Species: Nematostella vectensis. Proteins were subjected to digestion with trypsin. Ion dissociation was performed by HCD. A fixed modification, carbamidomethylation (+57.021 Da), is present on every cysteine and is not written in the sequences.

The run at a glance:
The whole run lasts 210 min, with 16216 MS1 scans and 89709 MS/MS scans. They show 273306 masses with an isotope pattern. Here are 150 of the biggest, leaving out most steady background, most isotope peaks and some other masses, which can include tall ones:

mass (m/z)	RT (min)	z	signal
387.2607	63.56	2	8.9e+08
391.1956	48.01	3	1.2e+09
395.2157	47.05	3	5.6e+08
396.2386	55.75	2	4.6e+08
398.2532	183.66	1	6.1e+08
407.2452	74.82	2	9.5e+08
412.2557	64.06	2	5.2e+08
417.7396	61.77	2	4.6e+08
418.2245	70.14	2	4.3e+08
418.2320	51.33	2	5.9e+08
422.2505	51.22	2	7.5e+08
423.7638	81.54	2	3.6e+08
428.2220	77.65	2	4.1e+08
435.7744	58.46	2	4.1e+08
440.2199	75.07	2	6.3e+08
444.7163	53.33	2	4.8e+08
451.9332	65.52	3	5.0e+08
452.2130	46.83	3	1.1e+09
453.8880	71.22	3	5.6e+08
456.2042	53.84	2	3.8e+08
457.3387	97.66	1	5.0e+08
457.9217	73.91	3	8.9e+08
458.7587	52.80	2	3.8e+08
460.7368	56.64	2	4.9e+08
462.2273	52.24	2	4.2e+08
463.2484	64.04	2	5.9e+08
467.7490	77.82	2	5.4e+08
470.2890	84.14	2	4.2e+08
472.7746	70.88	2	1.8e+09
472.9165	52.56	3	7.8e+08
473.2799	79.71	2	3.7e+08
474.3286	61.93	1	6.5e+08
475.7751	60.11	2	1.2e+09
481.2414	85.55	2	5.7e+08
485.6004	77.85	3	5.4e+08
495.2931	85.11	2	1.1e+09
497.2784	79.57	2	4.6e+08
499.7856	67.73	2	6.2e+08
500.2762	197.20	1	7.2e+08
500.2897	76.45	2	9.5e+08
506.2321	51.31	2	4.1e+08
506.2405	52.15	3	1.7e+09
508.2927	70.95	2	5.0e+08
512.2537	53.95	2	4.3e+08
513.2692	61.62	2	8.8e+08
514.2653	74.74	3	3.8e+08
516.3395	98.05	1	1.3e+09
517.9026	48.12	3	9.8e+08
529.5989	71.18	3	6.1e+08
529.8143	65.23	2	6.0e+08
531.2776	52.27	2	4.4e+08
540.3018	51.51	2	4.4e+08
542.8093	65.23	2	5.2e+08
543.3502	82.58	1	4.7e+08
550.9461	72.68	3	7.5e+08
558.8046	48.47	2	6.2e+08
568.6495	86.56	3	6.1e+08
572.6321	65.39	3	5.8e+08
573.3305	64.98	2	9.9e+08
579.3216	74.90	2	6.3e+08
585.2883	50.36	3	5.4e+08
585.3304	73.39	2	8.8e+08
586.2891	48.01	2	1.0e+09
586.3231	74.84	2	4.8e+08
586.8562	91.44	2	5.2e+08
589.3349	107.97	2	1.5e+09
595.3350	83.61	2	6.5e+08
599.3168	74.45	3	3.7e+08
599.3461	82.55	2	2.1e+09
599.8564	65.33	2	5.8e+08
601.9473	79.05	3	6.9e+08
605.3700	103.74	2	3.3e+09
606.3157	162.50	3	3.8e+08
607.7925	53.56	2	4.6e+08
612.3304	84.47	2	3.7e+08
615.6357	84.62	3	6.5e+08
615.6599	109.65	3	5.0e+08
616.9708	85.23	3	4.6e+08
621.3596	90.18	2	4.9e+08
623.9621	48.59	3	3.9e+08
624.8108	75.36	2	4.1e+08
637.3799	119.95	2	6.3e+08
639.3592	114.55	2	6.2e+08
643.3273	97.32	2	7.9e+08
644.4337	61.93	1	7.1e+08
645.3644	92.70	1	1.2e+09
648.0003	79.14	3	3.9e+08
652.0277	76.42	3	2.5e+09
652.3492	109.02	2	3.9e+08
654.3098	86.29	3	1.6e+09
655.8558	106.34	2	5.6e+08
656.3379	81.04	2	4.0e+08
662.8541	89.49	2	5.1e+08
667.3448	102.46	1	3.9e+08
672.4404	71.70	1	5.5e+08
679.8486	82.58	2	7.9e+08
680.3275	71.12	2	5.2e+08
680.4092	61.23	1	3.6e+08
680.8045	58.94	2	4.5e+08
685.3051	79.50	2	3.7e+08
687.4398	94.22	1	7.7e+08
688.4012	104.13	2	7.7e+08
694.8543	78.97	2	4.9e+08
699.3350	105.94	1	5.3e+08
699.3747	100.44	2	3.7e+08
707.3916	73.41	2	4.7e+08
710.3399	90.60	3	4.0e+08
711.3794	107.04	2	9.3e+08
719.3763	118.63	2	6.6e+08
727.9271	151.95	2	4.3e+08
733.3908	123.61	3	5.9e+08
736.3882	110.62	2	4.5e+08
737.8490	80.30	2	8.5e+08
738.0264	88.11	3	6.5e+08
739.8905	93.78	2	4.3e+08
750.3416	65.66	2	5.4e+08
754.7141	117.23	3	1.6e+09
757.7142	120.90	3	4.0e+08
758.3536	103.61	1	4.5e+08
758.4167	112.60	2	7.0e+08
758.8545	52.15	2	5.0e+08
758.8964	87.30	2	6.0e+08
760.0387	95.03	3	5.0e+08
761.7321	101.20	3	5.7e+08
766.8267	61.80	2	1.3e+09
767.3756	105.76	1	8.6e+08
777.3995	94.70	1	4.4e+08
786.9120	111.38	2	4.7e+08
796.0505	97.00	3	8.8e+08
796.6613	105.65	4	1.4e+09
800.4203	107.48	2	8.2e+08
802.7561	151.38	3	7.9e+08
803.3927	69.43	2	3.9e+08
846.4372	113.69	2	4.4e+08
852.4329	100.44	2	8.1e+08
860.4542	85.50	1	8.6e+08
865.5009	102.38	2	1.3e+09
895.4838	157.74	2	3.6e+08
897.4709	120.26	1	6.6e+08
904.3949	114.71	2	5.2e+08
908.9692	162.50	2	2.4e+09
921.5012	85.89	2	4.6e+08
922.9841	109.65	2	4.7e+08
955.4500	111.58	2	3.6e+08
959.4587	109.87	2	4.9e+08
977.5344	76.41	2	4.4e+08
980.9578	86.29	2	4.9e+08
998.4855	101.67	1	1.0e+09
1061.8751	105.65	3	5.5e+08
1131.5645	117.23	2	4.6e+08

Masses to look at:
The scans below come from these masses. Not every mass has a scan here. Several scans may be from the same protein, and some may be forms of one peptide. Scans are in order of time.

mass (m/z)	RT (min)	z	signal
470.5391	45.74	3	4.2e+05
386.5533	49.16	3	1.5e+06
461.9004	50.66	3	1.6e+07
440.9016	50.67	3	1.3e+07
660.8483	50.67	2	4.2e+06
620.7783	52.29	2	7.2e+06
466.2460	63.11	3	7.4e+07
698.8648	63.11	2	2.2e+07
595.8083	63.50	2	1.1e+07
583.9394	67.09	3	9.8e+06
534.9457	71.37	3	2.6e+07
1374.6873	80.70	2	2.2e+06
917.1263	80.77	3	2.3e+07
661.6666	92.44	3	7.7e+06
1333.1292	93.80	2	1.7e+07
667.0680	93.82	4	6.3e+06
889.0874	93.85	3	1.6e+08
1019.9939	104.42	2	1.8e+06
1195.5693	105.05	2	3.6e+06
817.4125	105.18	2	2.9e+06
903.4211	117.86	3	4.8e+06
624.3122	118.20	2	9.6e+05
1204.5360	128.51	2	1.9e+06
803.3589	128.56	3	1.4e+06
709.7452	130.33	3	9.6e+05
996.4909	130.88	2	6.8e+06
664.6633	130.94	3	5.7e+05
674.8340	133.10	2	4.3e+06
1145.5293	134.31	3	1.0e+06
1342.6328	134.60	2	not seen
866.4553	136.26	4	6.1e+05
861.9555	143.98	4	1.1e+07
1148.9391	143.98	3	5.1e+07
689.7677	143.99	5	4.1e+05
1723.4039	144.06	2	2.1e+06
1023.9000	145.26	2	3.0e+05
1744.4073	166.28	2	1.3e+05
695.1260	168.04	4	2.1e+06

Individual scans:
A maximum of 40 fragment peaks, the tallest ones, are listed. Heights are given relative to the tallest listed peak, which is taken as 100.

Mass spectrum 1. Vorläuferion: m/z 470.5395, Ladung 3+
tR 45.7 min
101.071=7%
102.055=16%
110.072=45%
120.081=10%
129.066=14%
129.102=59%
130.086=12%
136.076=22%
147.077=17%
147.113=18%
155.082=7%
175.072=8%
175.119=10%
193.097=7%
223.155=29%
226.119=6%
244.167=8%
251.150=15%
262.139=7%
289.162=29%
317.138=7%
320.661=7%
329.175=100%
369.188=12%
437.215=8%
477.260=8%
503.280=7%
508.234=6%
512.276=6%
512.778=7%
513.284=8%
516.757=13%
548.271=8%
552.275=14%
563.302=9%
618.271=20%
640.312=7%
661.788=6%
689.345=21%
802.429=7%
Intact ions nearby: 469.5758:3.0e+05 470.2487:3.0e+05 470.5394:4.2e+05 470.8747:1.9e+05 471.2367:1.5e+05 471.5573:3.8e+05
Candidate sequences:
  SSGYQDDPRDNR	0.99
Marked peaks:
imm(Q): 101.071
imm(Y): 136.076
a2: 147.077
b2: 175.072
y1: 175.119
y2: 289.162
y5-NH3^2+: 320.661
y5^2+: 329.175
internal-DPR: 369.188
y8^2+: 508.234
y10^2+: 618.271
y5-NH3: 640.312
y11^2+: 661.788

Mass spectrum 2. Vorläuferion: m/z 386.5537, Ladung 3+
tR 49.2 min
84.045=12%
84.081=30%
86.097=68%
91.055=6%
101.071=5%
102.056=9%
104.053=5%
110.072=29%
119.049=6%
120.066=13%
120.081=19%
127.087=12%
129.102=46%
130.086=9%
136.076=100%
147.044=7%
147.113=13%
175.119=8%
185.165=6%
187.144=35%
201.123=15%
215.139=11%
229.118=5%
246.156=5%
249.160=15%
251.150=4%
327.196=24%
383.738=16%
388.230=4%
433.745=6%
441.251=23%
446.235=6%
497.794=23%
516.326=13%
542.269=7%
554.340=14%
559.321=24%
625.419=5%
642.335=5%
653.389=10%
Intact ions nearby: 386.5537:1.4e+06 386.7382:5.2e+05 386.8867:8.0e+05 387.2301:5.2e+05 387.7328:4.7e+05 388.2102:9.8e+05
Candidate sequences:
  YLDLHNVRK	0.99
Marked peaks:
imm(K-NH3): 84.081
imm(L/I): 86.097
imm(H): 110.072
y1-H2O: 129.102
y1-NH3: 130.086
imm(Y): 136.076
y1: 147.113
internal-LD-CO: 201.123
internal-LD: 229.118
a2: 249.160
internal-LH: 251.150
y5^2+: 327.196
y6^2+: 383.738
y7^2+: 441.251
y8^2+: 497.794
y4: 516.326
y5: 653.389

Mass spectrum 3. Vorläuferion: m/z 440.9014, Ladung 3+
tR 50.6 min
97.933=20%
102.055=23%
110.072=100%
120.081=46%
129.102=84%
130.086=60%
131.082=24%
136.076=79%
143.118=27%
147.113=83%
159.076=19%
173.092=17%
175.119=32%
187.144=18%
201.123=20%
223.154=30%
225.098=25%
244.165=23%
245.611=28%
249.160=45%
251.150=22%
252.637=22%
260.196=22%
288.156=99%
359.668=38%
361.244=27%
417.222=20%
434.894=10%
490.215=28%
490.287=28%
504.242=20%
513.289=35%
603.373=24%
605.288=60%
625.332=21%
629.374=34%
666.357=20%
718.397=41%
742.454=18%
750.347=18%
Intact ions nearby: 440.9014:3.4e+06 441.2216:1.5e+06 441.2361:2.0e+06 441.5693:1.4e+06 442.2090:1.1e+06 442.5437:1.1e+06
Candidate sequences:
  ASHHGIDLETIK	0.99
Marked peaks:
imm(E): 102.055
imm(H): 110.072
y1-H2O: 129.102
y1-NH3: 130.086
a2: 131.082
y1: 147.113
b2: 159.076
internal-SH: 225.098
b5^2+: 245.611
y2: 260.196
b7^2+: 359.668
y3: 361.244
y11^3+: 417.222
prec-H2O^3+: 434.894
b5: 490.215
y4: 490.287
y9^2+: 513.289
y5: 603.373
y11^2+: 625.332
y6: 718.397

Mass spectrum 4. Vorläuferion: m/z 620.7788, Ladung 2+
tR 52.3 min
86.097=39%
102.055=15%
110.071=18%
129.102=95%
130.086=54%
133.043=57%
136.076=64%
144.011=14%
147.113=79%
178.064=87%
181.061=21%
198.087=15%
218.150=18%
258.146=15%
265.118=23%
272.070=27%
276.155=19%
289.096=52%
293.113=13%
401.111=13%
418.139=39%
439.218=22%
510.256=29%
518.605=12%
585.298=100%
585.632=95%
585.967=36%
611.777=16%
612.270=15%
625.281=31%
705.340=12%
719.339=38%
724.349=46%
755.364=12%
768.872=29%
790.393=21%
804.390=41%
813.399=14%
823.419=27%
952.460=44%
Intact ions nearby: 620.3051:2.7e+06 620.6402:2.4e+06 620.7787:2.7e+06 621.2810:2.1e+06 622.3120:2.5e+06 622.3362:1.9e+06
Candidate sequences:
  CQEVVDAYEK	0.99
Marked peaks:
imm(E): 102.055
y1-H2O: 129.102
y1-NH3: 130.086
a1: 133.043
imm(Y): 136.076
y1: 147.113
y2-H2O: 258.146
internal-YE-CO: 265.118
b2-NH3: 272.070
y2: 276.155
b2: 289.096
internal-YE: 293.113
b3-NH3: 401.111
b3: 418.139
y3: 439.218
y4: 510.256
prec-H2O^2+: 611.777
prec-NH3^2+: 612.270
y5: 625.281
y6: 724.349
y7: 823.419
y8: 952.460

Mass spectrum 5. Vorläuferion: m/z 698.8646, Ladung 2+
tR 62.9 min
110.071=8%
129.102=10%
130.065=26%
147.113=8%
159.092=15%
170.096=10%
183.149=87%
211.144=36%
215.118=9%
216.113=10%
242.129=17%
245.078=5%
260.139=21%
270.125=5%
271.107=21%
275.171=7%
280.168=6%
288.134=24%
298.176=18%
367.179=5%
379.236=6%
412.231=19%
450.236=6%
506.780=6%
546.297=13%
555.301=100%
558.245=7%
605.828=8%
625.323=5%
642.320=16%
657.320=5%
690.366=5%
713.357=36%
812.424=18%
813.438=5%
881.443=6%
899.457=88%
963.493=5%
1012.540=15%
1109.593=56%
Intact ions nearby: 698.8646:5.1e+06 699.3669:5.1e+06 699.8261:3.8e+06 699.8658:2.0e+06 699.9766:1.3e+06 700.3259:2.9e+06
Candidate sequences:
  WTPISVATEHGAK	0.99
Marked peaks:
imm(H): 110.071
y1-H2O: 129.102
y1: 147.113
imm(W): 159.092
internal-PI-CO: 183.149
internal-PI: 211.144
a2: 260.139
b2-H2O: 270.125
y3: 275.171
internal-PIS-H2O: 280.168
b2: 288.134
internal-PIS: 298.176
b3-H2O: 367.179
y4: 412.231
y9^2+: 450.236
y11-H2O^2+: 546.297
y11^2+: 555.301
y12^2+: 605.828
y6: 642.320
y7: 713.357
y8: 812.424
y9-H2O: 881.443
y9: 899.457
y10: 1012.540
y11: 1109.593

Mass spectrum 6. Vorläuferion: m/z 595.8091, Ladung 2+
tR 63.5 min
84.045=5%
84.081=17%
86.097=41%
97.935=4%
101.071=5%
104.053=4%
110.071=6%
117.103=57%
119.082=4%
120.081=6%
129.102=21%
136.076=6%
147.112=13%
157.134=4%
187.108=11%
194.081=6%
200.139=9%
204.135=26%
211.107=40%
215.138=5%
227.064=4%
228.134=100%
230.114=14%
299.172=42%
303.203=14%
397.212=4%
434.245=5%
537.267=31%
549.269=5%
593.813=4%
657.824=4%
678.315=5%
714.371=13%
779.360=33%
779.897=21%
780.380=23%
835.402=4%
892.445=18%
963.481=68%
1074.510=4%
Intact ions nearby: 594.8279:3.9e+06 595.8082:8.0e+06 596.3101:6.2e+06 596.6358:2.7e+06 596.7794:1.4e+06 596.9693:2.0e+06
Candidate sequences:
  VQALTEDMVGK	0.99
Marked peaks:
imm(E-H2O): 84.045
imm(K-NH3): 84.081
imm(L/I): 86.097
imm(Q): 101.071
imm(M): 104.053
y1-H2O: 129.102
y1: 147.112
y2-NH3: 187.108
a2: 200.139
y2: 204.135
b2-NH3: 211.107
internal-LT: 215.138
b2: 228.134
b3: 299.172
y3: 303.203
y4: 434.245
y10-H2O^2+: 537.267
y5: 549.269
y6: 678.315
y7: 779.360
y8: 892.445
y9: 963.481
y10-NH3: 1074.510

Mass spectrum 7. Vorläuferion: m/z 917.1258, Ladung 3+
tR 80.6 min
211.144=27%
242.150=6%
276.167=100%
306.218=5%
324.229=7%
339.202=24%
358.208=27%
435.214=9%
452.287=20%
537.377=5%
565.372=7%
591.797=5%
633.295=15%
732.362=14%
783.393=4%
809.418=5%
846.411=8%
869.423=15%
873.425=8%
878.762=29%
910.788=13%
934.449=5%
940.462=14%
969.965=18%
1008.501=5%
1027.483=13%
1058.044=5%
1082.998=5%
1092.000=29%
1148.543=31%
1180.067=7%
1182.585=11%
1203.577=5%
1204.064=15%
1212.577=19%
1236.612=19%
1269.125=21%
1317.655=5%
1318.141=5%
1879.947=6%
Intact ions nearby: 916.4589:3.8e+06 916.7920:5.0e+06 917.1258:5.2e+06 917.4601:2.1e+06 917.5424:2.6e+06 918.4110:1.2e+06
Candidate sequences:
  LPLQIEDASRPETDELAHVNQDTR picked at isotope +2	0.99
Marked peaks:
b2: 211.144
internal-LQ: 242.150
y2: 276.167
b3-H2O: 306.218
b3: 324.229
internal-PLQ: 339.202
y7^2+: 435.214
b4: 452.287
a5: 537.377
b5: 565.372
y10^2+: 591.797
y5: 633.295
y6: 732.362
b14^2+: 783.393
y22^3+: 846.411
y7: 869.423
y23^3+: 878.762
prec-NH3^3+: 910.788
y16^2+: 934.449
y8: 940.462
y17^2+: 969.965
b18^2+: 1008.501
y18^2+: 1027.483
b19^2+: 1058.044
y19-H2O^2+: 1082.998
y19^2+: 1092.000
y20^2+: 1148.543
y10: 1182.585
y21-H2O^2+: 1203.577
y21-NH3^2+: 1204.064
y21^2+: 1212.577
b22^2+: 1236.612
y22^2+: 1269.125
y23^2+: 1317.655

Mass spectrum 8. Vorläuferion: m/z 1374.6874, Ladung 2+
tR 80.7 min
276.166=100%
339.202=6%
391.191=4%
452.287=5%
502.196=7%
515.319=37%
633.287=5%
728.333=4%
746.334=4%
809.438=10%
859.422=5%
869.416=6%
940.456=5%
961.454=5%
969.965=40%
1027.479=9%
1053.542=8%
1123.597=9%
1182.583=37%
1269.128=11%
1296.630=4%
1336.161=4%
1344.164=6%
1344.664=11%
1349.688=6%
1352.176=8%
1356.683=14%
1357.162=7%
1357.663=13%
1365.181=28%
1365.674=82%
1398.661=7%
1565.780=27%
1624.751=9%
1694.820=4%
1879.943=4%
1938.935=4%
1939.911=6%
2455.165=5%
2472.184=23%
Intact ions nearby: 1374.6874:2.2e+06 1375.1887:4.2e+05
Candidate sequences:
  LPLQIEDASRPETDELAHVNQDTR picked at isotope +1	0.99
Marked peaks:
y2: 276.166
internal-PLQ: 339.202
y3: 391.191
b4: 452.287
y5: 633.287
b7: 809.438
y7: 869.416
y8: 940.456
y17-NH3^2+: 961.454
y17^2+: 969.965
y18^2+: 1027.479
y9: 1053.542
b10: 1123.597
y10: 1182.583
b12: 1349.688
prec-H2O^2+: 1365.181
prec-NH3^2+: 1365.674
y12: 1398.661
b14: 1565.780
y14: 1624.751
b15: 1694.820
y17: 1938.935
b22-NH3: 2455.165
b22: 2472.184

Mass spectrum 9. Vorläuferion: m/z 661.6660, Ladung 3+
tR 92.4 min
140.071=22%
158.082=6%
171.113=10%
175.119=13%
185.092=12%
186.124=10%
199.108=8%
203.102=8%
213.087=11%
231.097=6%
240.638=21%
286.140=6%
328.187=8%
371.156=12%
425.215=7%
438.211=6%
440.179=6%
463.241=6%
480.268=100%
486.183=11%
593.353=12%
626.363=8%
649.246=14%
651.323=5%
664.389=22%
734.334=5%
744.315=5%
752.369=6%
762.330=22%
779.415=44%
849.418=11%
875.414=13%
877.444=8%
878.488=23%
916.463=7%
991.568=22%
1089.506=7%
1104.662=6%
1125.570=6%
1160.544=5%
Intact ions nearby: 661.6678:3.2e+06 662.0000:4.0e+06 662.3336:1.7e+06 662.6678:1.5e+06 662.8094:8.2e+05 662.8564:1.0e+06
Candidate sequences:
  ETPTGDDYILVDAIPAHR	0.99
Marked peaks:
internal-TP-CO: 171.113
y1: 175.119
internal-TP: 199.108
a2: 203.102
b2-H2O: 213.087
b2: 231.097
y4^2+: 240.638
internal-VDA: 286.140
internal-LVD: 328.187
internal-PTGD: 371.156
y4-NH3: 463.241
y4: 480.268
internal-PTGDD: 486.183
y5: 593.353
internal-PTGDDY: 649.246
y6: 664.389
y7: 779.415
y8: 878.488
y9: 991.568
y10: 1104.662

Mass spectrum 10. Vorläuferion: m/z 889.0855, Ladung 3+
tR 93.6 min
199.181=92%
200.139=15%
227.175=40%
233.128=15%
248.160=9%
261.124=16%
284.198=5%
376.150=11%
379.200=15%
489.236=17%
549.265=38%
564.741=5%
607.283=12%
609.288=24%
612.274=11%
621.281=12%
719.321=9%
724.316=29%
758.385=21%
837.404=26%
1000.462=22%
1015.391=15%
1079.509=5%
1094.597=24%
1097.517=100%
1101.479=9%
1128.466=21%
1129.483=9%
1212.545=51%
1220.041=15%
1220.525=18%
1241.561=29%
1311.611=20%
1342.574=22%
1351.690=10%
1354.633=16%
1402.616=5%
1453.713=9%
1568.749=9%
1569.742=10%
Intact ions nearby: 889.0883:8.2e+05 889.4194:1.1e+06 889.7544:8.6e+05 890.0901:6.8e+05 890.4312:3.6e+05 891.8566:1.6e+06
Candidate sequences:
  LIADGSTHCGTAGLVDPYLDTEMTK	0.99
Marked peaks:
a2: 199.181
b2: 227.175
internal-PY-CO: 233.128
y2: 248.160
internal-PY: 261.124
internal-DPY: 376.150
y3: 379.200
internal-DPYL: 489.236
y9^2+: 549.265
y5: 609.288
b13-H2O^2+: 612.274
b13^2+: 621.281
internal-PYLDTE: 719.321
y6: 724.316
y7: 837.404
y8: 1000.462
b21^2+: 1079.509
y9: 1097.517
y10: 1212.545
y23^2+: 1220.041
b13: 1241.561
y11: 1311.611
b14: 1354.633
b15: 1453.713
b16: 1568.749
b16 13C: 1569.742

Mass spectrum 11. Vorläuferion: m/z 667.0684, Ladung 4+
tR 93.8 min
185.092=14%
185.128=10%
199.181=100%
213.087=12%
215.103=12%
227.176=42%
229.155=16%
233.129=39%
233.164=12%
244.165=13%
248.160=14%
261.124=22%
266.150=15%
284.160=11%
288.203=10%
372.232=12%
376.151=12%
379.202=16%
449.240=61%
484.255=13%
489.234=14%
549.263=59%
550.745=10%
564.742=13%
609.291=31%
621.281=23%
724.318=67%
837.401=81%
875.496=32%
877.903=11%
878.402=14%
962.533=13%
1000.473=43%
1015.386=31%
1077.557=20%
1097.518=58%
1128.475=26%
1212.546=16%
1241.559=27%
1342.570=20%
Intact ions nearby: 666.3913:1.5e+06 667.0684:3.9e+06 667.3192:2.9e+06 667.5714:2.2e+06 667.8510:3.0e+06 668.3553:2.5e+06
Same neutral mass as scan 10, at another charge and at about the same time. Recurring here: that scan's y3, y5, y6, y7, y8, y9, y9^2+ and y10.
Candidate sequences:
  LIADGSTHCGTAGLVDPYLDTEMTK	0.90
Marked peaks:
internal-DP-CO: 185.092
internal-IA: 185.128
a2: 199.181
internal-DP: 213.087
internal-VD: 215.103
b2: 227.176
internal-PY-CO: 233.129
y2: 248.160
internal-PY: 261.124
internal-DPY: 376.151
y3: 379.202
internal-DPYL: 489.234
y9^2+: 549.263
y5: 609.291
b13^2+: 621.281
y6: 724.318
y7: 837.401
y8: 1000.473
y9: 1097.518
y10: 1212.546
b13: 1241.559

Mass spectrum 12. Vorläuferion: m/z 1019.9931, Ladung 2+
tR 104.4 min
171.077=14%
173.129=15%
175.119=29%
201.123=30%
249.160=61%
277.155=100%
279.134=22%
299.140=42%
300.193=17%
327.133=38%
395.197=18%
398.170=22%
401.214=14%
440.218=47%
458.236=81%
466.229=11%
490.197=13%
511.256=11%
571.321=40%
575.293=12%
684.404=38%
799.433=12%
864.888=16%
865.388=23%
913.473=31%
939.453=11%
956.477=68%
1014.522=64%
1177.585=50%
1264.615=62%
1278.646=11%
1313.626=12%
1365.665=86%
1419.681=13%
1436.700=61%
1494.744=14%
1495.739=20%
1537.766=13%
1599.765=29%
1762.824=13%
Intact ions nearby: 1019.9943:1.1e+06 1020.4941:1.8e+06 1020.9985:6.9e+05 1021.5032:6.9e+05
Candidate sequences:
  LYYYATSYTNDILGPER	0.99
Marked peaks:
y1: 175.119
a2: 249.160
b2: 277.155
internal-YY-CO: 299.140
internal-YY: 327.133
internal-YYA: 398.170
y3: 401.214
b3: 440.218
y4: 458.236
internal-YYY: 490.197
y5: 571.321
y6: 684.404
y7: 799.433
y8: 913.473
y9: 1014.522
y10: 1177.585
y11: 1264.615
y12: 1365.665
y13-NH3: 1419.681
y13: 1436.700
y14: 1599.765
y15: 1762.824

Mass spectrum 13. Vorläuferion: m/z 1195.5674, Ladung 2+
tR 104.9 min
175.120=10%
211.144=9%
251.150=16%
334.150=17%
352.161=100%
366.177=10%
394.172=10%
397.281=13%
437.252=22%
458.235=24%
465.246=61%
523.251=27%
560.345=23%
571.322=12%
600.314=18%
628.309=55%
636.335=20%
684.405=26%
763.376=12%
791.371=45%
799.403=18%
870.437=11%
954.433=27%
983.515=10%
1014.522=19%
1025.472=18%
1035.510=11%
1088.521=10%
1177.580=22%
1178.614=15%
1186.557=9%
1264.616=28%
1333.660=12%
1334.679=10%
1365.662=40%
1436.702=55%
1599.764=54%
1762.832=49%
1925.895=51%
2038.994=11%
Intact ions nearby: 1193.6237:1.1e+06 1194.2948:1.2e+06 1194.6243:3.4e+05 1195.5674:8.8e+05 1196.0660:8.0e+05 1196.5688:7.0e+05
Against scan 12, this peptide measures about 351.15 Da heavier. Shared peaks include scan 12's y6, y9, y10, y11, y12, y13, y14 and y15. Moved by the same mass: scan 12's b2 to 628.309 (b5 here), b3 to 791.371 (b6 here).
Candidate sequences:
  VDHLYYYATSYTNDILGPER	0.99
Marked peaks:
y1: 175.120
internal-HL: 251.150
b3-H2O: 334.150
b3: 352.161
internal-DHL: 366.177
a4: 437.252
y4: 458.235
b4: 465.246
y5: 571.322
a5: 600.314
b5: 628.309
y6: 684.405
a6: 763.376
b6: 791.371
b7: 954.433
y9: 1014.522
b8: 1025.472
y18^2+: 1088.521
y10: 1177.580
prec-H2O^2+: 1186.557
y11: 1264.616
y12: 1365.662
y13: 1436.702
y14: 1599.764
y15: 1762.832
y16: 1925.895
y17: 2038.994

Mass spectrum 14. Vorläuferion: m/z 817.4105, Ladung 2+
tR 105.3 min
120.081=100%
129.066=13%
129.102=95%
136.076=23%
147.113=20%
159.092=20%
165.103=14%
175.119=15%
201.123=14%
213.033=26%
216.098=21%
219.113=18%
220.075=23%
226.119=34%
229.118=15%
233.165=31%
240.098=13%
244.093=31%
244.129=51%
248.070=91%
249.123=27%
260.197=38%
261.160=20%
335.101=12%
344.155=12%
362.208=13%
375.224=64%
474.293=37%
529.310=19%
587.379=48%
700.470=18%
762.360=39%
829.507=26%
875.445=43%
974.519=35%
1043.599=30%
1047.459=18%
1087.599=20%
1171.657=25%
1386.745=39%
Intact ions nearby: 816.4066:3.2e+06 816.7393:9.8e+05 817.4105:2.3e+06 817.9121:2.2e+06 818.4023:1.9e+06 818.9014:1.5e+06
Candidate sequences:
  SCSQQDVEILVDKL	0.99
Marked peaks:
a2: 220.075
b2: 248.070
y2: 260.197
b3: 335.101
internal-SQQ: 344.155
y3: 375.224
y4: 474.293
y5: 587.379
y7: 829.507
y9: 1043.599
y10: 1171.657
y12: 1386.745

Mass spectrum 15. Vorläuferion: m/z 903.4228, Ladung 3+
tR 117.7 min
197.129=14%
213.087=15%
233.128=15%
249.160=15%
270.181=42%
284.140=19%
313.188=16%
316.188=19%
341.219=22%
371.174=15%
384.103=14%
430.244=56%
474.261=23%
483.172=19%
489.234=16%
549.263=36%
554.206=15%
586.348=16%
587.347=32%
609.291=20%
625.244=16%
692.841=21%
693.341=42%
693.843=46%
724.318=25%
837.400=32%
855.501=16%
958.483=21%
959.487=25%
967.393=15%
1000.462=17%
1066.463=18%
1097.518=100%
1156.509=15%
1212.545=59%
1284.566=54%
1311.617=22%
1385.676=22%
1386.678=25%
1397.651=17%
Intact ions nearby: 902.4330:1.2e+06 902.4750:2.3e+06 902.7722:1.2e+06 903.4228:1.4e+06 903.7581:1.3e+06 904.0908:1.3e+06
Candidate sequences:
  (carb)-LIADGSTHCGTAGLVDPYLDTEMTK	0.40
  something else	0.60
Marked peaks:
internal-DP: 213.087
b2: 270.181
b3: 341.219
internal-DPYL: 489.234
y9^2+: 549.263
y5: 609.291
y6: 724.318
y7: 837.400
y8: 1000.462
y9: 1097.518
b11: 1156.509
y10: 1212.545
b13: 1284.566
y11: 1311.617
b14: 1397.651

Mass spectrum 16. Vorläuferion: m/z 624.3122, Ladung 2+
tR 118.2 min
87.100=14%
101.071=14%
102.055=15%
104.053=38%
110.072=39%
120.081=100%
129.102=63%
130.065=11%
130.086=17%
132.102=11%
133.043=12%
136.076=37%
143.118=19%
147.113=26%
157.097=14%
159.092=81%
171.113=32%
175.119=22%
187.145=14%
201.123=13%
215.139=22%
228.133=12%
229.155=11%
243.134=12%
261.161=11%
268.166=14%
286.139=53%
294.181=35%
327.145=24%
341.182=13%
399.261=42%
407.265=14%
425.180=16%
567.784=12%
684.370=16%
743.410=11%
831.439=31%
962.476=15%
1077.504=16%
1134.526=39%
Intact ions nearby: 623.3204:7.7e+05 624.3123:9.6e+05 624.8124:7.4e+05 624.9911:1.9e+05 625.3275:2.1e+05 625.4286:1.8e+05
Candidate sequences:
  IGDMFNYIFK	0.99
Marked peaks:
imm(M): 104.053
imm(F): 120.081
y1-H2O: 129.102
y1-NH3: 130.086
imm(Y): 136.076
a2: 143.118
y1: 147.113
b2: 171.113
internal-IF: 261.161
b3: 286.139
y2: 294.181
y3: 407.265
internal-FNY: 425.180
y5: 684.370
y6: 831.439
y7: 962.476
y8: 1077.504
y9: 1134.526

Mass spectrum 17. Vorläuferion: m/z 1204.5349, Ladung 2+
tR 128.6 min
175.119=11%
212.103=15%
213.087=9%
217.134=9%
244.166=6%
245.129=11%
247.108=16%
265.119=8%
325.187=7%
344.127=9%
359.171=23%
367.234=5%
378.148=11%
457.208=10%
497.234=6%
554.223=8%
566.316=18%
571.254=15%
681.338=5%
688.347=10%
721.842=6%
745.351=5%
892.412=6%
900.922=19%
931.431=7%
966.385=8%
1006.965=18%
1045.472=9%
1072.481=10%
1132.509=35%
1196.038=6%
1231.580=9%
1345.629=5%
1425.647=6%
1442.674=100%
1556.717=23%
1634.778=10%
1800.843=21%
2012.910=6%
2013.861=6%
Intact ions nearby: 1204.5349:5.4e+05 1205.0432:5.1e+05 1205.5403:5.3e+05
Candidate sequences:
  YTMPDPFNPNVSNSYDMFIR	0.99
Marked peaks:
y1: 175.119
internal-NP: 212.103
internal-PD: 213.087
internal-PF-CO: 217.134
internal-PF: 245.129
b2-H2O: 247.108
b2: 265.119
internal-MPD: 344.127
internal-PFN: 359.171
b3-H2O: 378.148
internal-PDPF: 457.208
y4: 566.316
internal-PDPFN: 571.254
y5: 681.338
y12^2+: 721.842
y15-NH3^2+: 892.412
y15^2+: 900.922
y7: 931.431
y17^2+: 1006.965
y8: 1045.472
y18^2+: 1072.481
y9: 1132.509
prec-NH3^2+: 1196.038
y10: 1231.580
y11: 1345.629
y12-NH3: 1425.647
y12: 1442.674
y13: 1556.717
y15: 1800.843
y17: 2012.910

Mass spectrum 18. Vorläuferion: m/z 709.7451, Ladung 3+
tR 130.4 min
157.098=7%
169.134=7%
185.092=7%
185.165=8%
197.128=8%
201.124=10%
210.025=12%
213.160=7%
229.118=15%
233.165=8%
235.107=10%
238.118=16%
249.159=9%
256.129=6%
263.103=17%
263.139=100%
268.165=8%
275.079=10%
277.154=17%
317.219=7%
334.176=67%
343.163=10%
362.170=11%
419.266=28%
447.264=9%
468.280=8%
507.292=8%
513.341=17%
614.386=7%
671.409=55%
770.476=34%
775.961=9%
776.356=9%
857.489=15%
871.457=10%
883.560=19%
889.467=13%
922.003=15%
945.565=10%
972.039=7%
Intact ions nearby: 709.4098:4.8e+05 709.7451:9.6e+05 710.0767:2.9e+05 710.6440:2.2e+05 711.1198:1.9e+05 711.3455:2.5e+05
Candidate sequences:
  LDFTVEALPGTVLVGTPVAVK picked at isotope +1	0.90
Marked peaks:
a2: 201.124
b2: 229.118
internal-PGT-H2O: 238.118
internal-PGT: 256.129
internal-LPG: 268.165
y3: 317.219
internal-PGTVL: 468.280
y5: 513.341
y6: 614.386
y7: 671.409
y8: 770.476
y16^2+: 775.961
b8-H2O: 871.457
y9: 883.560
b8: 889.467

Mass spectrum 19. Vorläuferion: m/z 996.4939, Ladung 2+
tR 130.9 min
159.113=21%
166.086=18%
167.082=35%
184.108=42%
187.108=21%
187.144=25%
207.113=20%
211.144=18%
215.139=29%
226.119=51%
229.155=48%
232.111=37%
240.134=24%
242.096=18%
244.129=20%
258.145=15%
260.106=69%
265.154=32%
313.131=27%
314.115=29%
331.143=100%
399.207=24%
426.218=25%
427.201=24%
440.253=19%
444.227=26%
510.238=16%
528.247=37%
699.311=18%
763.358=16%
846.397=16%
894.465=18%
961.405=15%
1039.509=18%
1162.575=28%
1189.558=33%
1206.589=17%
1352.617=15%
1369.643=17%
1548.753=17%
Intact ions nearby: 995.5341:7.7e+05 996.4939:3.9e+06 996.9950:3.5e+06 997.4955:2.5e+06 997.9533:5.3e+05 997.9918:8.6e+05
Candidate sequences:
  QMALTGDFDKVYTIGSVF	0.90
Marked peaks:
internal-SV-CO: 159.113
y1: 166.086
internal-SV: 187.108
internal-LT-CO: 187.144
internal-LT: 215.139
a2: 232.111
internal-IGS-H2O: 240.134
b2-H2O: 242.096
internal-DK: 244.129
internal-IGS: 258.145
b2: 260.106
y2: 265.154
b3-H2O: 313.131
b3-NH3: 314.115
b3: 331.143
b4-H2O: 426.218
b4-NH3: 427.201
b4: 444.227
b5-NH3: 528.247
b7-H2O: 699.311
b9-H2O: 961.405
b11-NH3: 1189.558
b11: 1206.589
b12-NH3: 1352.617
b12: 1369.643
y14: 1548.753

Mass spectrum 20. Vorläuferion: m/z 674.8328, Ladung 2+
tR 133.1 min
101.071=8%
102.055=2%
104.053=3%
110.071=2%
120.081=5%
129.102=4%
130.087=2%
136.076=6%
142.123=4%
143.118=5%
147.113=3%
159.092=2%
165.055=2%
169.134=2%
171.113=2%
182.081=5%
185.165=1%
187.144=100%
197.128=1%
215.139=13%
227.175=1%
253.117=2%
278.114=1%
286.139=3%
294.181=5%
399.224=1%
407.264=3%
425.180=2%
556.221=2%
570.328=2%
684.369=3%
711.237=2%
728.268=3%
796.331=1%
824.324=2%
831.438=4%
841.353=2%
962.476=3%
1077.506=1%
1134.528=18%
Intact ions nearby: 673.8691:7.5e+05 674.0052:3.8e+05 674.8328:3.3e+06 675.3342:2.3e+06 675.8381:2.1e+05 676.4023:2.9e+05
Against scan 16, this peptide measures about 101.04 Da heavier. Recurring here: that scan's y1, y2, y3, y5, y6, y7, y8 and y9.
Candidate sequences:
  TIGDMFNYIFK	0.99
Marked peaks:
imm(M): 104.053
imm(F): 120.081
y1-H2O: 129.102
y1-NH3: 130.087
imm(Y): 136.076
internal-IG-CO: 143.118
y1: 147.113
internal-IG: 171.113
a2: 187.144
b2-H2O: 197.128
b2: 215.139
internal-NY: 278.114
internal-IGD: 286.139
y2: 294.181
y3: 407.264
internal-FNY: 425.180
internal-MFNY: 556.221
y4: 570.328
y5: 684.369
y6: 831.438
y7: 962.476
y8: 1077.506
y9: 1134.528

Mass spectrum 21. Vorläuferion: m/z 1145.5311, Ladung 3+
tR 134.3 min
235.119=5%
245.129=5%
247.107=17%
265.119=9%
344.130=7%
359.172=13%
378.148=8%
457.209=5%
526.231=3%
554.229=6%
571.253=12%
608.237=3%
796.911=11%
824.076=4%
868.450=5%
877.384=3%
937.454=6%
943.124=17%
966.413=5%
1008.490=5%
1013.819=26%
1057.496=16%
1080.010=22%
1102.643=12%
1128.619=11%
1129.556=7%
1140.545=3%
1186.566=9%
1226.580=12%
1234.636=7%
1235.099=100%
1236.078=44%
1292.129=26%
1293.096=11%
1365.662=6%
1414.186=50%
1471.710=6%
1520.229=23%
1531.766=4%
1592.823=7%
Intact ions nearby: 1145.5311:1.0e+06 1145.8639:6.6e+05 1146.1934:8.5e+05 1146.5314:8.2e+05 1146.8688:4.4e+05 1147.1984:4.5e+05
Relative to scan 17, the neutral mass is about 1026.52 Da heavier. Recurring here: that scan's b2. Moved by the same mass, divided by the ion's charge: that scan's y4 to 1592.823 (y14 here), y12^2+ to 1235.099 (y22^2+ here), y15^2+ to 1414.186 (y25^2+ here), y17^2+ to 1520.229 (y27^2+ here).
Candidate sequences:
  YTMPDPFNPNVSNSYDMFIRGEEVLSGAQR	0.90
Marked peaks:
internal-PF: 245.129
b2-H2O: 247.107
b2: 265.119
internal-MPD: 344.130
internal-PFN: 359.172
b3-H2O: 378.148
internal-PDPF: 457.209
internal-PDPFN: 571.253
b5: 608.237
y14^2+: 796.911
b8: 966.413
y27^3+: 1013.819
y28^3+: 1057.496
y19^2+: 1080.010
y20^2+: 1129.556
y21^2+: 1186.566
y22-NH3^2+: 1226.580
y22^2+: 1235.099
y23^2+: 1292.129
y24^2+: 1365.662
y25^2+: 1414.186
y26^2+: 1471.710
y27^2+: 1520.229
y14: 1592.823

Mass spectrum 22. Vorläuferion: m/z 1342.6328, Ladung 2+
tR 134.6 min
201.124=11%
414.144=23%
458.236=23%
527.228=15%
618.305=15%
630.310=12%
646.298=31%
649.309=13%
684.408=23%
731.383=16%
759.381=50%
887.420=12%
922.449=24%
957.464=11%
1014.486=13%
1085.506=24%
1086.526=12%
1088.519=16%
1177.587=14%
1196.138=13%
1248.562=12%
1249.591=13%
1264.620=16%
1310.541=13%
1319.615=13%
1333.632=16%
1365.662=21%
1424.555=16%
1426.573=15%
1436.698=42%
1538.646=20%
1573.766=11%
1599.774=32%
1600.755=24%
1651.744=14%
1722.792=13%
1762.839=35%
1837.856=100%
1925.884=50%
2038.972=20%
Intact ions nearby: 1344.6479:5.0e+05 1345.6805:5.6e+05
Relative to scan 13, this peptide measures about 294.13 Da heavier. The peaks in common include that scan's y11, y12, y13, y14, y15, y16, y17 and y18^2+. Shifted by that mass: scan 13's b3 to 646.298 (b5 here), b4 to 759.381 (b6 here), b5 to 922.449 (b7 here), b6 to 1085.506 (b8 here), b7 to 1248.562 (b9 here).
Candidate sequences:
  FFVDHLYYYATSYTNDILGPER	0.99
Marked peaks:
y4: 458.236
a5: 618.305
b5: 646.298
y6: 684.408
a6: 731.383
b6: 759.381
b7: 922.449
b8: 1085.506
y18^2+: 1088.519
y10: 1177.587
b9: 1248.562
y11: 1264.620
b10: 1319.615
prec-H2O^2+: 1333.632
y12: 1365.662
y13: 1436.698
y14: 1599.774
y15: 1762.839
y16: 1925.884
y17: 2038.972

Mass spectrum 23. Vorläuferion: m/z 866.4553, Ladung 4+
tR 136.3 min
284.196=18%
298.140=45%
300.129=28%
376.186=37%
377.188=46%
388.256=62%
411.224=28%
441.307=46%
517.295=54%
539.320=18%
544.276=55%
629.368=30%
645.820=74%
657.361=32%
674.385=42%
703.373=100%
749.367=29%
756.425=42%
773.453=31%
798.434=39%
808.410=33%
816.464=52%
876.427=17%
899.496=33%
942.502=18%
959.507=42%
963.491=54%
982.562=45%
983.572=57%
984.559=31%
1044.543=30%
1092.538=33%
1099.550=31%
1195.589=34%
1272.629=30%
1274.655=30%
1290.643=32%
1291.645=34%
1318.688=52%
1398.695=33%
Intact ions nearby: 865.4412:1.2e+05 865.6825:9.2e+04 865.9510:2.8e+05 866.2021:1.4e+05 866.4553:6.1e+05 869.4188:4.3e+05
Candidate sequences:
  LGLYNLVGEISDVGTTKPIAEPTEM(ox)LWEAGIK picked at isotope +2	0.90
Marked peaks:
b3: 284.196
internal-AEP: 298.140
y4: 388.256
internal-PIAE: 411.224
y5: 517.295
b5-NH3: 544.276
y11^2+: 645.820
b6-NH3: 657.361
b6: 674.385
y6: 703.373
b7-NH3: 756.425
b7: 773.453
y7: 816.464
y8-CH4SO: 899.496
b9-NH3: 942.502
b9: 959.507
y8: 963.491
y19^2+: 1044.543
y9: 1092.538
y11-H2O: 1272.629
b12: 1274.655
y11: 1290.643
y11 13C: 1291.645

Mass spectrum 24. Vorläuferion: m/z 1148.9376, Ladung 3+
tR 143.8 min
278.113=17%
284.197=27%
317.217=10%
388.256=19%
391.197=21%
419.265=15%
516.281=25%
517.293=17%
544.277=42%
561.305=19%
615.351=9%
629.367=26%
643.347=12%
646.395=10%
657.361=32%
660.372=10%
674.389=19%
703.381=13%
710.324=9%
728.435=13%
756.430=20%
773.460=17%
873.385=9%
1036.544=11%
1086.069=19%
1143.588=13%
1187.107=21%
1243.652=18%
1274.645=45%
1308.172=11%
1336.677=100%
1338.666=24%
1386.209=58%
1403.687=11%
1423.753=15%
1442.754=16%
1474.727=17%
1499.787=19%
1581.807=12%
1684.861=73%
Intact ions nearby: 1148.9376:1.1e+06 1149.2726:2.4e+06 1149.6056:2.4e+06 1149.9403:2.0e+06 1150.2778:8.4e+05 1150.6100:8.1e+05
Candidate sequences:
  LGLYNLVGEISDVGTTKPIAEPTEMLWEAGIK	0.99
Marked peaks:
internal-YN: 278.113
b3: 284.197
y3: 317.217
y4: 388.256
internal-LYN: 391.197
y5: 517.293
b5-NH3: 544.277
b5: 561.305
a6: 646.395
b6-NH3: 657.361
b6: 674.389
y6: 703.381
b7-NH3: 756.430
b7: 773.460
y19^2+: 1036.544
b21^2+: 1086.069
y21^2+: 1143.588
y22^2+: 1187.107
y23^2+: 1243.652
b12: 1274.645
y24^2+: 1308.172
y25^2+: 1336.677
y26^2+: 1386.209
y12: 1403.687
y27^2+: 1442.754
y13: 1474.727
y28^2+: 1499.787
y15: 1684.861

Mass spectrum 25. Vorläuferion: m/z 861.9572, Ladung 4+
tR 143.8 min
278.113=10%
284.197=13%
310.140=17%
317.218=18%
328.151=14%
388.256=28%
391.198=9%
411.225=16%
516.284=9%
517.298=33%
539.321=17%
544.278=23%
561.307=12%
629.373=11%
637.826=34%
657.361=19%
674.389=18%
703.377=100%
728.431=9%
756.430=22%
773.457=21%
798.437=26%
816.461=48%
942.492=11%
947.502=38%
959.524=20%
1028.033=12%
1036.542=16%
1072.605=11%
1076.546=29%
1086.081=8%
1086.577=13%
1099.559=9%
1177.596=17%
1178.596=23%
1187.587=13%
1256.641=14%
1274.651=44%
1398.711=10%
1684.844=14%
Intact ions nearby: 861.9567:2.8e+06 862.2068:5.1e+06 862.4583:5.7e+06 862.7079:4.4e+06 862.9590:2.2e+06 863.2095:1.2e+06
Same neutral mass as scan 24, in a different charge state and at about the same time. Recurring here: that scan's b6, b7, b21^2+, y3, y4, y5, y6 and y19^2+.
Candidate sequences:
  LGLYNLVGEISDVGTTKPIAEPTEMLWEAGIK	0.99
Marked peaks:
internal-YN: 278.113
b3: 284.197
internal-EPT-H2O: 310.140
y3: 317.218
internal-EPT: 328.151
y4: 388.256
internal-LYN: 391.198
internal-PIAE: 411.225
y5: 517.298
b5-NH3: 544.278
b5: 561.307
y11^2+: 637.826
b6-NH3: 657.361
b6: 674.389
y6: 703.377
b7-NH3: 756.430
b7: 773.457
y7: 816.461
b9-NH3: 942.492
y8: 947.502
b9: 959.524
y19-NH3^2+: 1028.033
y19^2+: 1036.542
b10: 1072.605
y9: 1076.546
b21^2+: 1086.081
b21^2+ 13C: 1086.577
y10: 1177.596
y22-NH3^2+: 1178.596
b12-H2O: 1256.641

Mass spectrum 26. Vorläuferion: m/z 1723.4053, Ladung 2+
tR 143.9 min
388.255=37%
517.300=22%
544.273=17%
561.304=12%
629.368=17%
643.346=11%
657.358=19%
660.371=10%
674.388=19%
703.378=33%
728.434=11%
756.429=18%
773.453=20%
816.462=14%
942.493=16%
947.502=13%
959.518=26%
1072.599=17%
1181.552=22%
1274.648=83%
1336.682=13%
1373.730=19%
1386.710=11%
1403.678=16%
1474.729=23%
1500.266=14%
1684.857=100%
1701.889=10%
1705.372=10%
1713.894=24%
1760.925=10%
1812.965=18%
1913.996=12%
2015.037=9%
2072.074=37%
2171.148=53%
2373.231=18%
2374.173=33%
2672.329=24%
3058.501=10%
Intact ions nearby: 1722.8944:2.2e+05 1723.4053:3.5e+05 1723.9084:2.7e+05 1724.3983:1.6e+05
Candidate sequences:
  LGLYNLVGEISDVGTTKPIAEPTEMLWEAGIK picked at isotope +1	0.99
Marked peaks:
y4: 388.255
y5: 517.300
b5-NH3: 544.273
b5: 561.304
b6-NH3: 657.358
b6: 674.388
y6: 703.378
b7-NH3: 756.429
b7: 773.453
y7: 816.462
b9-NH3: 942.493
y8: 947.502
b9: 959.518
b10: 1072.599
b12: 1274.648
y25^2+: 1336.682
b13: 1373.730
y12: 1403.678
y13: 1474.729
y15: 1684.857
prec-H2O^2+: 1713.894
b17: 1760.925
y16: 1812.965
y17: 1913.996
y18: 2015.037
y19: 2072.074
b21: 2171.148
y22: 2373.231
y25: 2672.329

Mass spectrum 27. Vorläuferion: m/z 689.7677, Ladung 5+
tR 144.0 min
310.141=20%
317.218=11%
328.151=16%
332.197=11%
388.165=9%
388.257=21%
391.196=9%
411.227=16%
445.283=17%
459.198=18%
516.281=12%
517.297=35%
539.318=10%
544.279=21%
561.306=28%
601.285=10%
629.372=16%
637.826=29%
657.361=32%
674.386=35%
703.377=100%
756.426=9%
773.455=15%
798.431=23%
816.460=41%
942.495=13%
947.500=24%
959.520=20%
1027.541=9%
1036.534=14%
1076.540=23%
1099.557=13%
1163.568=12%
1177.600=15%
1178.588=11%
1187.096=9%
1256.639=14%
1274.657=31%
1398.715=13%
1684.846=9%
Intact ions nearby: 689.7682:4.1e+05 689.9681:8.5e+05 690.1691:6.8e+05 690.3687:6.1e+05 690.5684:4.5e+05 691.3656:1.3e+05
The same neutral mass as scan 25, in a different charge state and at about the same time. Recurring here: scan 25's y5, y6, y7, y8, y9, y10, y11^2+ and y19^2+.
Candidate sequences:
  LGLYNLVGEISDVGTTKPIAEPTEMLWEAGIK	0.99
Marked peaks:
internal-EPT-H2O: 310.141
y3: 317.218
internal-EPT: 328.151
y4: 388.257
internal-LYN: 391.196
y5: 517.297
b5-NH3: 544.279
b5: 561.306
y11^2+: 637.826
b6-NH3: 657.361
b6: 674.386
y6: 703.377
b7-NH3: 756.426
b7: 773.455
y7: 816.460
b9-NH3: 942.495
y8: 947.500
b9: 959.520
y19-H2O^2+: 1027.541
y19^2+: 1036.534
y9: 1076.540
y10: 1177.600
y22-NH3^2+: 1178.588
y22^2+: 1187.096
b12-H2O: 1256.639
b12: 1274.657
y15: 1684.846

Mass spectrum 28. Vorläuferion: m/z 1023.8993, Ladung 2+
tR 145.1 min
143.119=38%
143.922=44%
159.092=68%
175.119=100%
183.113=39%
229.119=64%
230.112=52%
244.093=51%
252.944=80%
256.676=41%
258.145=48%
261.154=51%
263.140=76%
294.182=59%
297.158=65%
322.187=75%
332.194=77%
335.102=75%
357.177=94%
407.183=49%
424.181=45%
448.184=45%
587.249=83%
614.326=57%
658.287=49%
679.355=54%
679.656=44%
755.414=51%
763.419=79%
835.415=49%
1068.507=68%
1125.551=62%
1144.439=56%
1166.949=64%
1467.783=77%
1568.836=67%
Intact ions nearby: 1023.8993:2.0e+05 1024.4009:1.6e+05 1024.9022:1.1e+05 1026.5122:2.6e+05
Candidate sequences: no confident match

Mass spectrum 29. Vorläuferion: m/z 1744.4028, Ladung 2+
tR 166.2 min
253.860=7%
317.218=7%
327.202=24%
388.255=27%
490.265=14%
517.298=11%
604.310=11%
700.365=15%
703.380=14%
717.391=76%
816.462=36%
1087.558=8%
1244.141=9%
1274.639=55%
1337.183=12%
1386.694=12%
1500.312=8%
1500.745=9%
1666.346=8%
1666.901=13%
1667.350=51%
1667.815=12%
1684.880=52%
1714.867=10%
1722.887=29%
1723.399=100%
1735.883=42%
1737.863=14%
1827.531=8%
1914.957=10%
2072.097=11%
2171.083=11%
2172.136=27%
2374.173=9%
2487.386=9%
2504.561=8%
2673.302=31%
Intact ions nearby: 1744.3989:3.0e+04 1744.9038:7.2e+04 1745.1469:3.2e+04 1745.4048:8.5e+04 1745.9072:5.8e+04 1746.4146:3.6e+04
Candidate sequences:
  (carb)-LGLYNLVGEISDVGTTKPIAEPTEMLWEAGIK	0.35
  something else	0.65
Marked peaks:
y3: 317.218
b3: 327.202
y4: 388.255
b4: 490.265
y5: 517.298
b5: 604.310
b6-NH3: 700.365
y6: 703.380
b6: 717.391
b7: 816.462
y11: 1274.639
y31^2+: 1666.346
y15-NH3: 1667.815
y15: 1684.880
prec-NH3^2+: 1735.883
y19: 2072.097

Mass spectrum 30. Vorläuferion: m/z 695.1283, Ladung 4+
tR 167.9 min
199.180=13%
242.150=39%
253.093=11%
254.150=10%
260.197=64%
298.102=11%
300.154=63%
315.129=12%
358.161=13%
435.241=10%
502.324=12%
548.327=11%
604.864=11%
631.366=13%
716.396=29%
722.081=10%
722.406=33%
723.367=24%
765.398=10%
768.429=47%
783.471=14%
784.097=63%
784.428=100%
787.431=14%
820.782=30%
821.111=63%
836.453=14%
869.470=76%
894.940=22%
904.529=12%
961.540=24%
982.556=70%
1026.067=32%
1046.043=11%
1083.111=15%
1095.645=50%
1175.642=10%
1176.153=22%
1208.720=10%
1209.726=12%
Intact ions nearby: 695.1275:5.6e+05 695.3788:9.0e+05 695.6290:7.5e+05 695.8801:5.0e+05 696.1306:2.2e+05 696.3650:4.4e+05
Candidate sequences:
  DALQGEIEDLEKEVIILTHEIELK	0.99
Marked peaks:
internal-LQ: 242.150
y2: 260.197
b3: 300.154
internal-QGE: 315.129
internal-IED: 358.161
y7^2+: 435.241
y4: 502.324
y9^2+: 548.327
y10^2+: 604.864
y5: 631.366
y18^3+: 722.081
y6: 768.429
y20^3+: 784.097
y20^3+ 13C: 784.428
y7: 869.470
y16^2+: 961.540
y8: 982.556
y17^2+: 1026.067
y9: 1095.645
y20^2+: 1175.642
y20^2+ 13C: 1176.153
y10: 1208.720
y10 13C: 1209.726

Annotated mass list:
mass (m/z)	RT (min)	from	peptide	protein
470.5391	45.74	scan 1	SSGYQDDPRDNR	Uncharacterized protein (A7SQE6)
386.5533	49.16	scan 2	YLDLHNVRK	Aspartate--tRNA ligase, cytoplasmic (A7S265)
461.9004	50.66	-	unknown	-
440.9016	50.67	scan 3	ASHHGIDLETIK	Aspartate--tRNA ligase, cytoplasmic (A7S265)
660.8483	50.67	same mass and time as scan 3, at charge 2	ASHHGIDLETIK	Aspartate--tRNA ligase, cytoplasmic (A7S265)
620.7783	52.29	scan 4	CQEVVDAYEK	Amidohydrolase 3 domain-containing protein (A7T0L2)
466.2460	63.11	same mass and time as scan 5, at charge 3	WTPISVATEHGAK	Amidohydrolase 3 domain-containing protein (A7T0L2)
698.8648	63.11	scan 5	WTPISVATEHGAK	Amidohydrolase 3 domain-containing protein (A7T0L2)
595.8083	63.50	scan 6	VQALTEDMVGK	Aspartate--tRNA ligase, cytoplasmic (A7S265)
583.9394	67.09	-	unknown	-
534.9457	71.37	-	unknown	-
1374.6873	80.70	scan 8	LPLQIEDASRPETDELAHVNQDTR picked at isotope +1	Aspartate--tRNA ligase, cytoplasmic (A7S265)
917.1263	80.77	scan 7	LPLQIEDASRPETDELAHVNQDTR picked at isotope +2	Aspartate--tRNA ligase, cytoplasmic (A7S265)
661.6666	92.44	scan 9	ETPTGDDYILVDAIPAHR	Uncharacterized protein (A7SQE6)
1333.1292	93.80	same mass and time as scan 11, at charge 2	LIADGSTHCGTAGLVDPYLDTEMTK	Amidohydrolase 3 domain-containing protein (A7T0L2)
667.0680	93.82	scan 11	LIADGSTHCGTAGLVDPYLDTEMTK	Amidohydrolase 3 domain-containing protein (A7T0L2)
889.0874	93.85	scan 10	LIADGSTHCGTAGLVDPYLDTEMTK	Amidohydrolase 3 domain-containing protein (A7T0L2)
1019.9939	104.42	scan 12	LYYYATSYTNDILGPER	Amidohydrolase 3 domain-containing protein (A7T0L2)
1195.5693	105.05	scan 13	VDHLYYYATSYTNDILGPER	Amidohydrolase 3 domain-containing protein (A7T0L2)
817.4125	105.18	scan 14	SCSQQDVEILVDKL	Aspartate--tRNA ligase, cytoplasmic (A7S265)
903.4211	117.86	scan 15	(carb)-LIADGSTHCGTAGLVDPYLDTEMTK (only a guess)	Amidohydrolase 3 domain-containing protein (A7T0L2), if the peptide is right
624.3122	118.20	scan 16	IGDMFNYIFK	Aspartate--tRNA ligase, cytoplasmic (A7S265)
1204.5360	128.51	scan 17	YTMPDPFNPNVSNSYDMFIR	Aspartate--tRNA ligase, cytoplasmic (A7S265)
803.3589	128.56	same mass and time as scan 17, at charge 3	YTMPDPFNPNVSNSYDMFIR	Aspartate--tRNA ligase, cytoplasmic (A7S265)
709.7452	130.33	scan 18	LDFTVEALPGTVLVGTPVAVK picked at isotope +1	Uncharacterized protein (A7SQE6)
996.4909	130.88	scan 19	QMALTGDFDKVYTIGSVF	Aspartate--tRNA ligase, cytoplasmic (A7S265)
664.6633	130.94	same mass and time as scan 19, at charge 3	QMALTGDFDKVYTIGSVF	Aspartate--tRNA ligase, cytoplasmic (A7S265)
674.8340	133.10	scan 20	TIGDMFNYIFK	Aspartate--tRNA ligase, cytoplasmic (A7S265)
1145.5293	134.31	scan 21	YTMPDPFNPNVSNSYDMFIRGEEVLSGAQR	Aspartate--tRNA ligase, cytoplasmic (A7S265)
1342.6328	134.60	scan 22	FFVDHLYYYATSYTNDILGPER	Amidohydrolase 3 domain-containing protein (A7T0L2)
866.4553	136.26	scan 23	LGLYNLVGEISDVGTTKPIAEPTEM(ox)LWEAGIK picked at isotope +2	Amidohydrolase 3 domain-containing protein (A7T0L2)
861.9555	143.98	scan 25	LGLYNLVGEISDVGTTKPIAEPTEMLWEAGIK	Amidohydrolase 3 domain-containing protein (A7T0L2)
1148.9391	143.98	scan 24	LGLYNLVGEISDVGTTKPIAEPTEMLWEAGIK	Amidohydrolase 3 domain-containing protein (A7T0L2)
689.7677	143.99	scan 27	LGLYNLVGEISDVGTTKPIAEPTEMLWEAGIK	Amidohydrolase 3 domain-containing protein (A7T0L2)
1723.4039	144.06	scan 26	LGLYNLVGEISDVGTTKPIAEPTEMLWEAGIK picked at isotope +1	Amidohydrolase 3 domain-containing protein (A7T0L2)
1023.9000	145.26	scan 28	unknown	-
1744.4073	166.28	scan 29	(carb)-LGLYNLVGEISDVGTTKPIAEPTEMLWEAGIK (only a guess)	Amidohydrolase 3 domain-containing protein (A7T0L2), if the peptide is right
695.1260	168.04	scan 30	DALQGEIEDLEKEVIILTHEIELK	Uncharacterized protein (A7SQE6)

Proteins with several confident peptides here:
- Scans 1, 9, 18 and 30: 4 peptides of Uncharacterized protein (NEMVEDRAFT_v1g246748, A7SQE6). These scans cover residues 1103-1126, 1226-1246, 1311-1328 and 1477-1488 of its 1604 residues.
- Scans 2, 3, 6, 7, 8, 14, 16, 17, 19, 20 and 21: 10 peptides of Aspartate--tRNA ligase, cytoplasmic (NEMVEDRAFT_v1g205625, A7S265). These scans cover residues 57-67, 138-151, 161-184, 260-277, 310-320, 407-436, 447-458 and 485-493 of its 506 residues.
- Scans 4, 5, 10, 11, 12, 13, 22, 23, 24, 25, 26 and 27: 7 peptides of Amidohydrolase 3 domain-containing protein (NEMVEDRAFT_v1g237634, A7T0L2). These scans cover residues 11-67, 111-120, 158-179 and 183-195 of its 242 residues. Scans 15 and 29 may belong here too.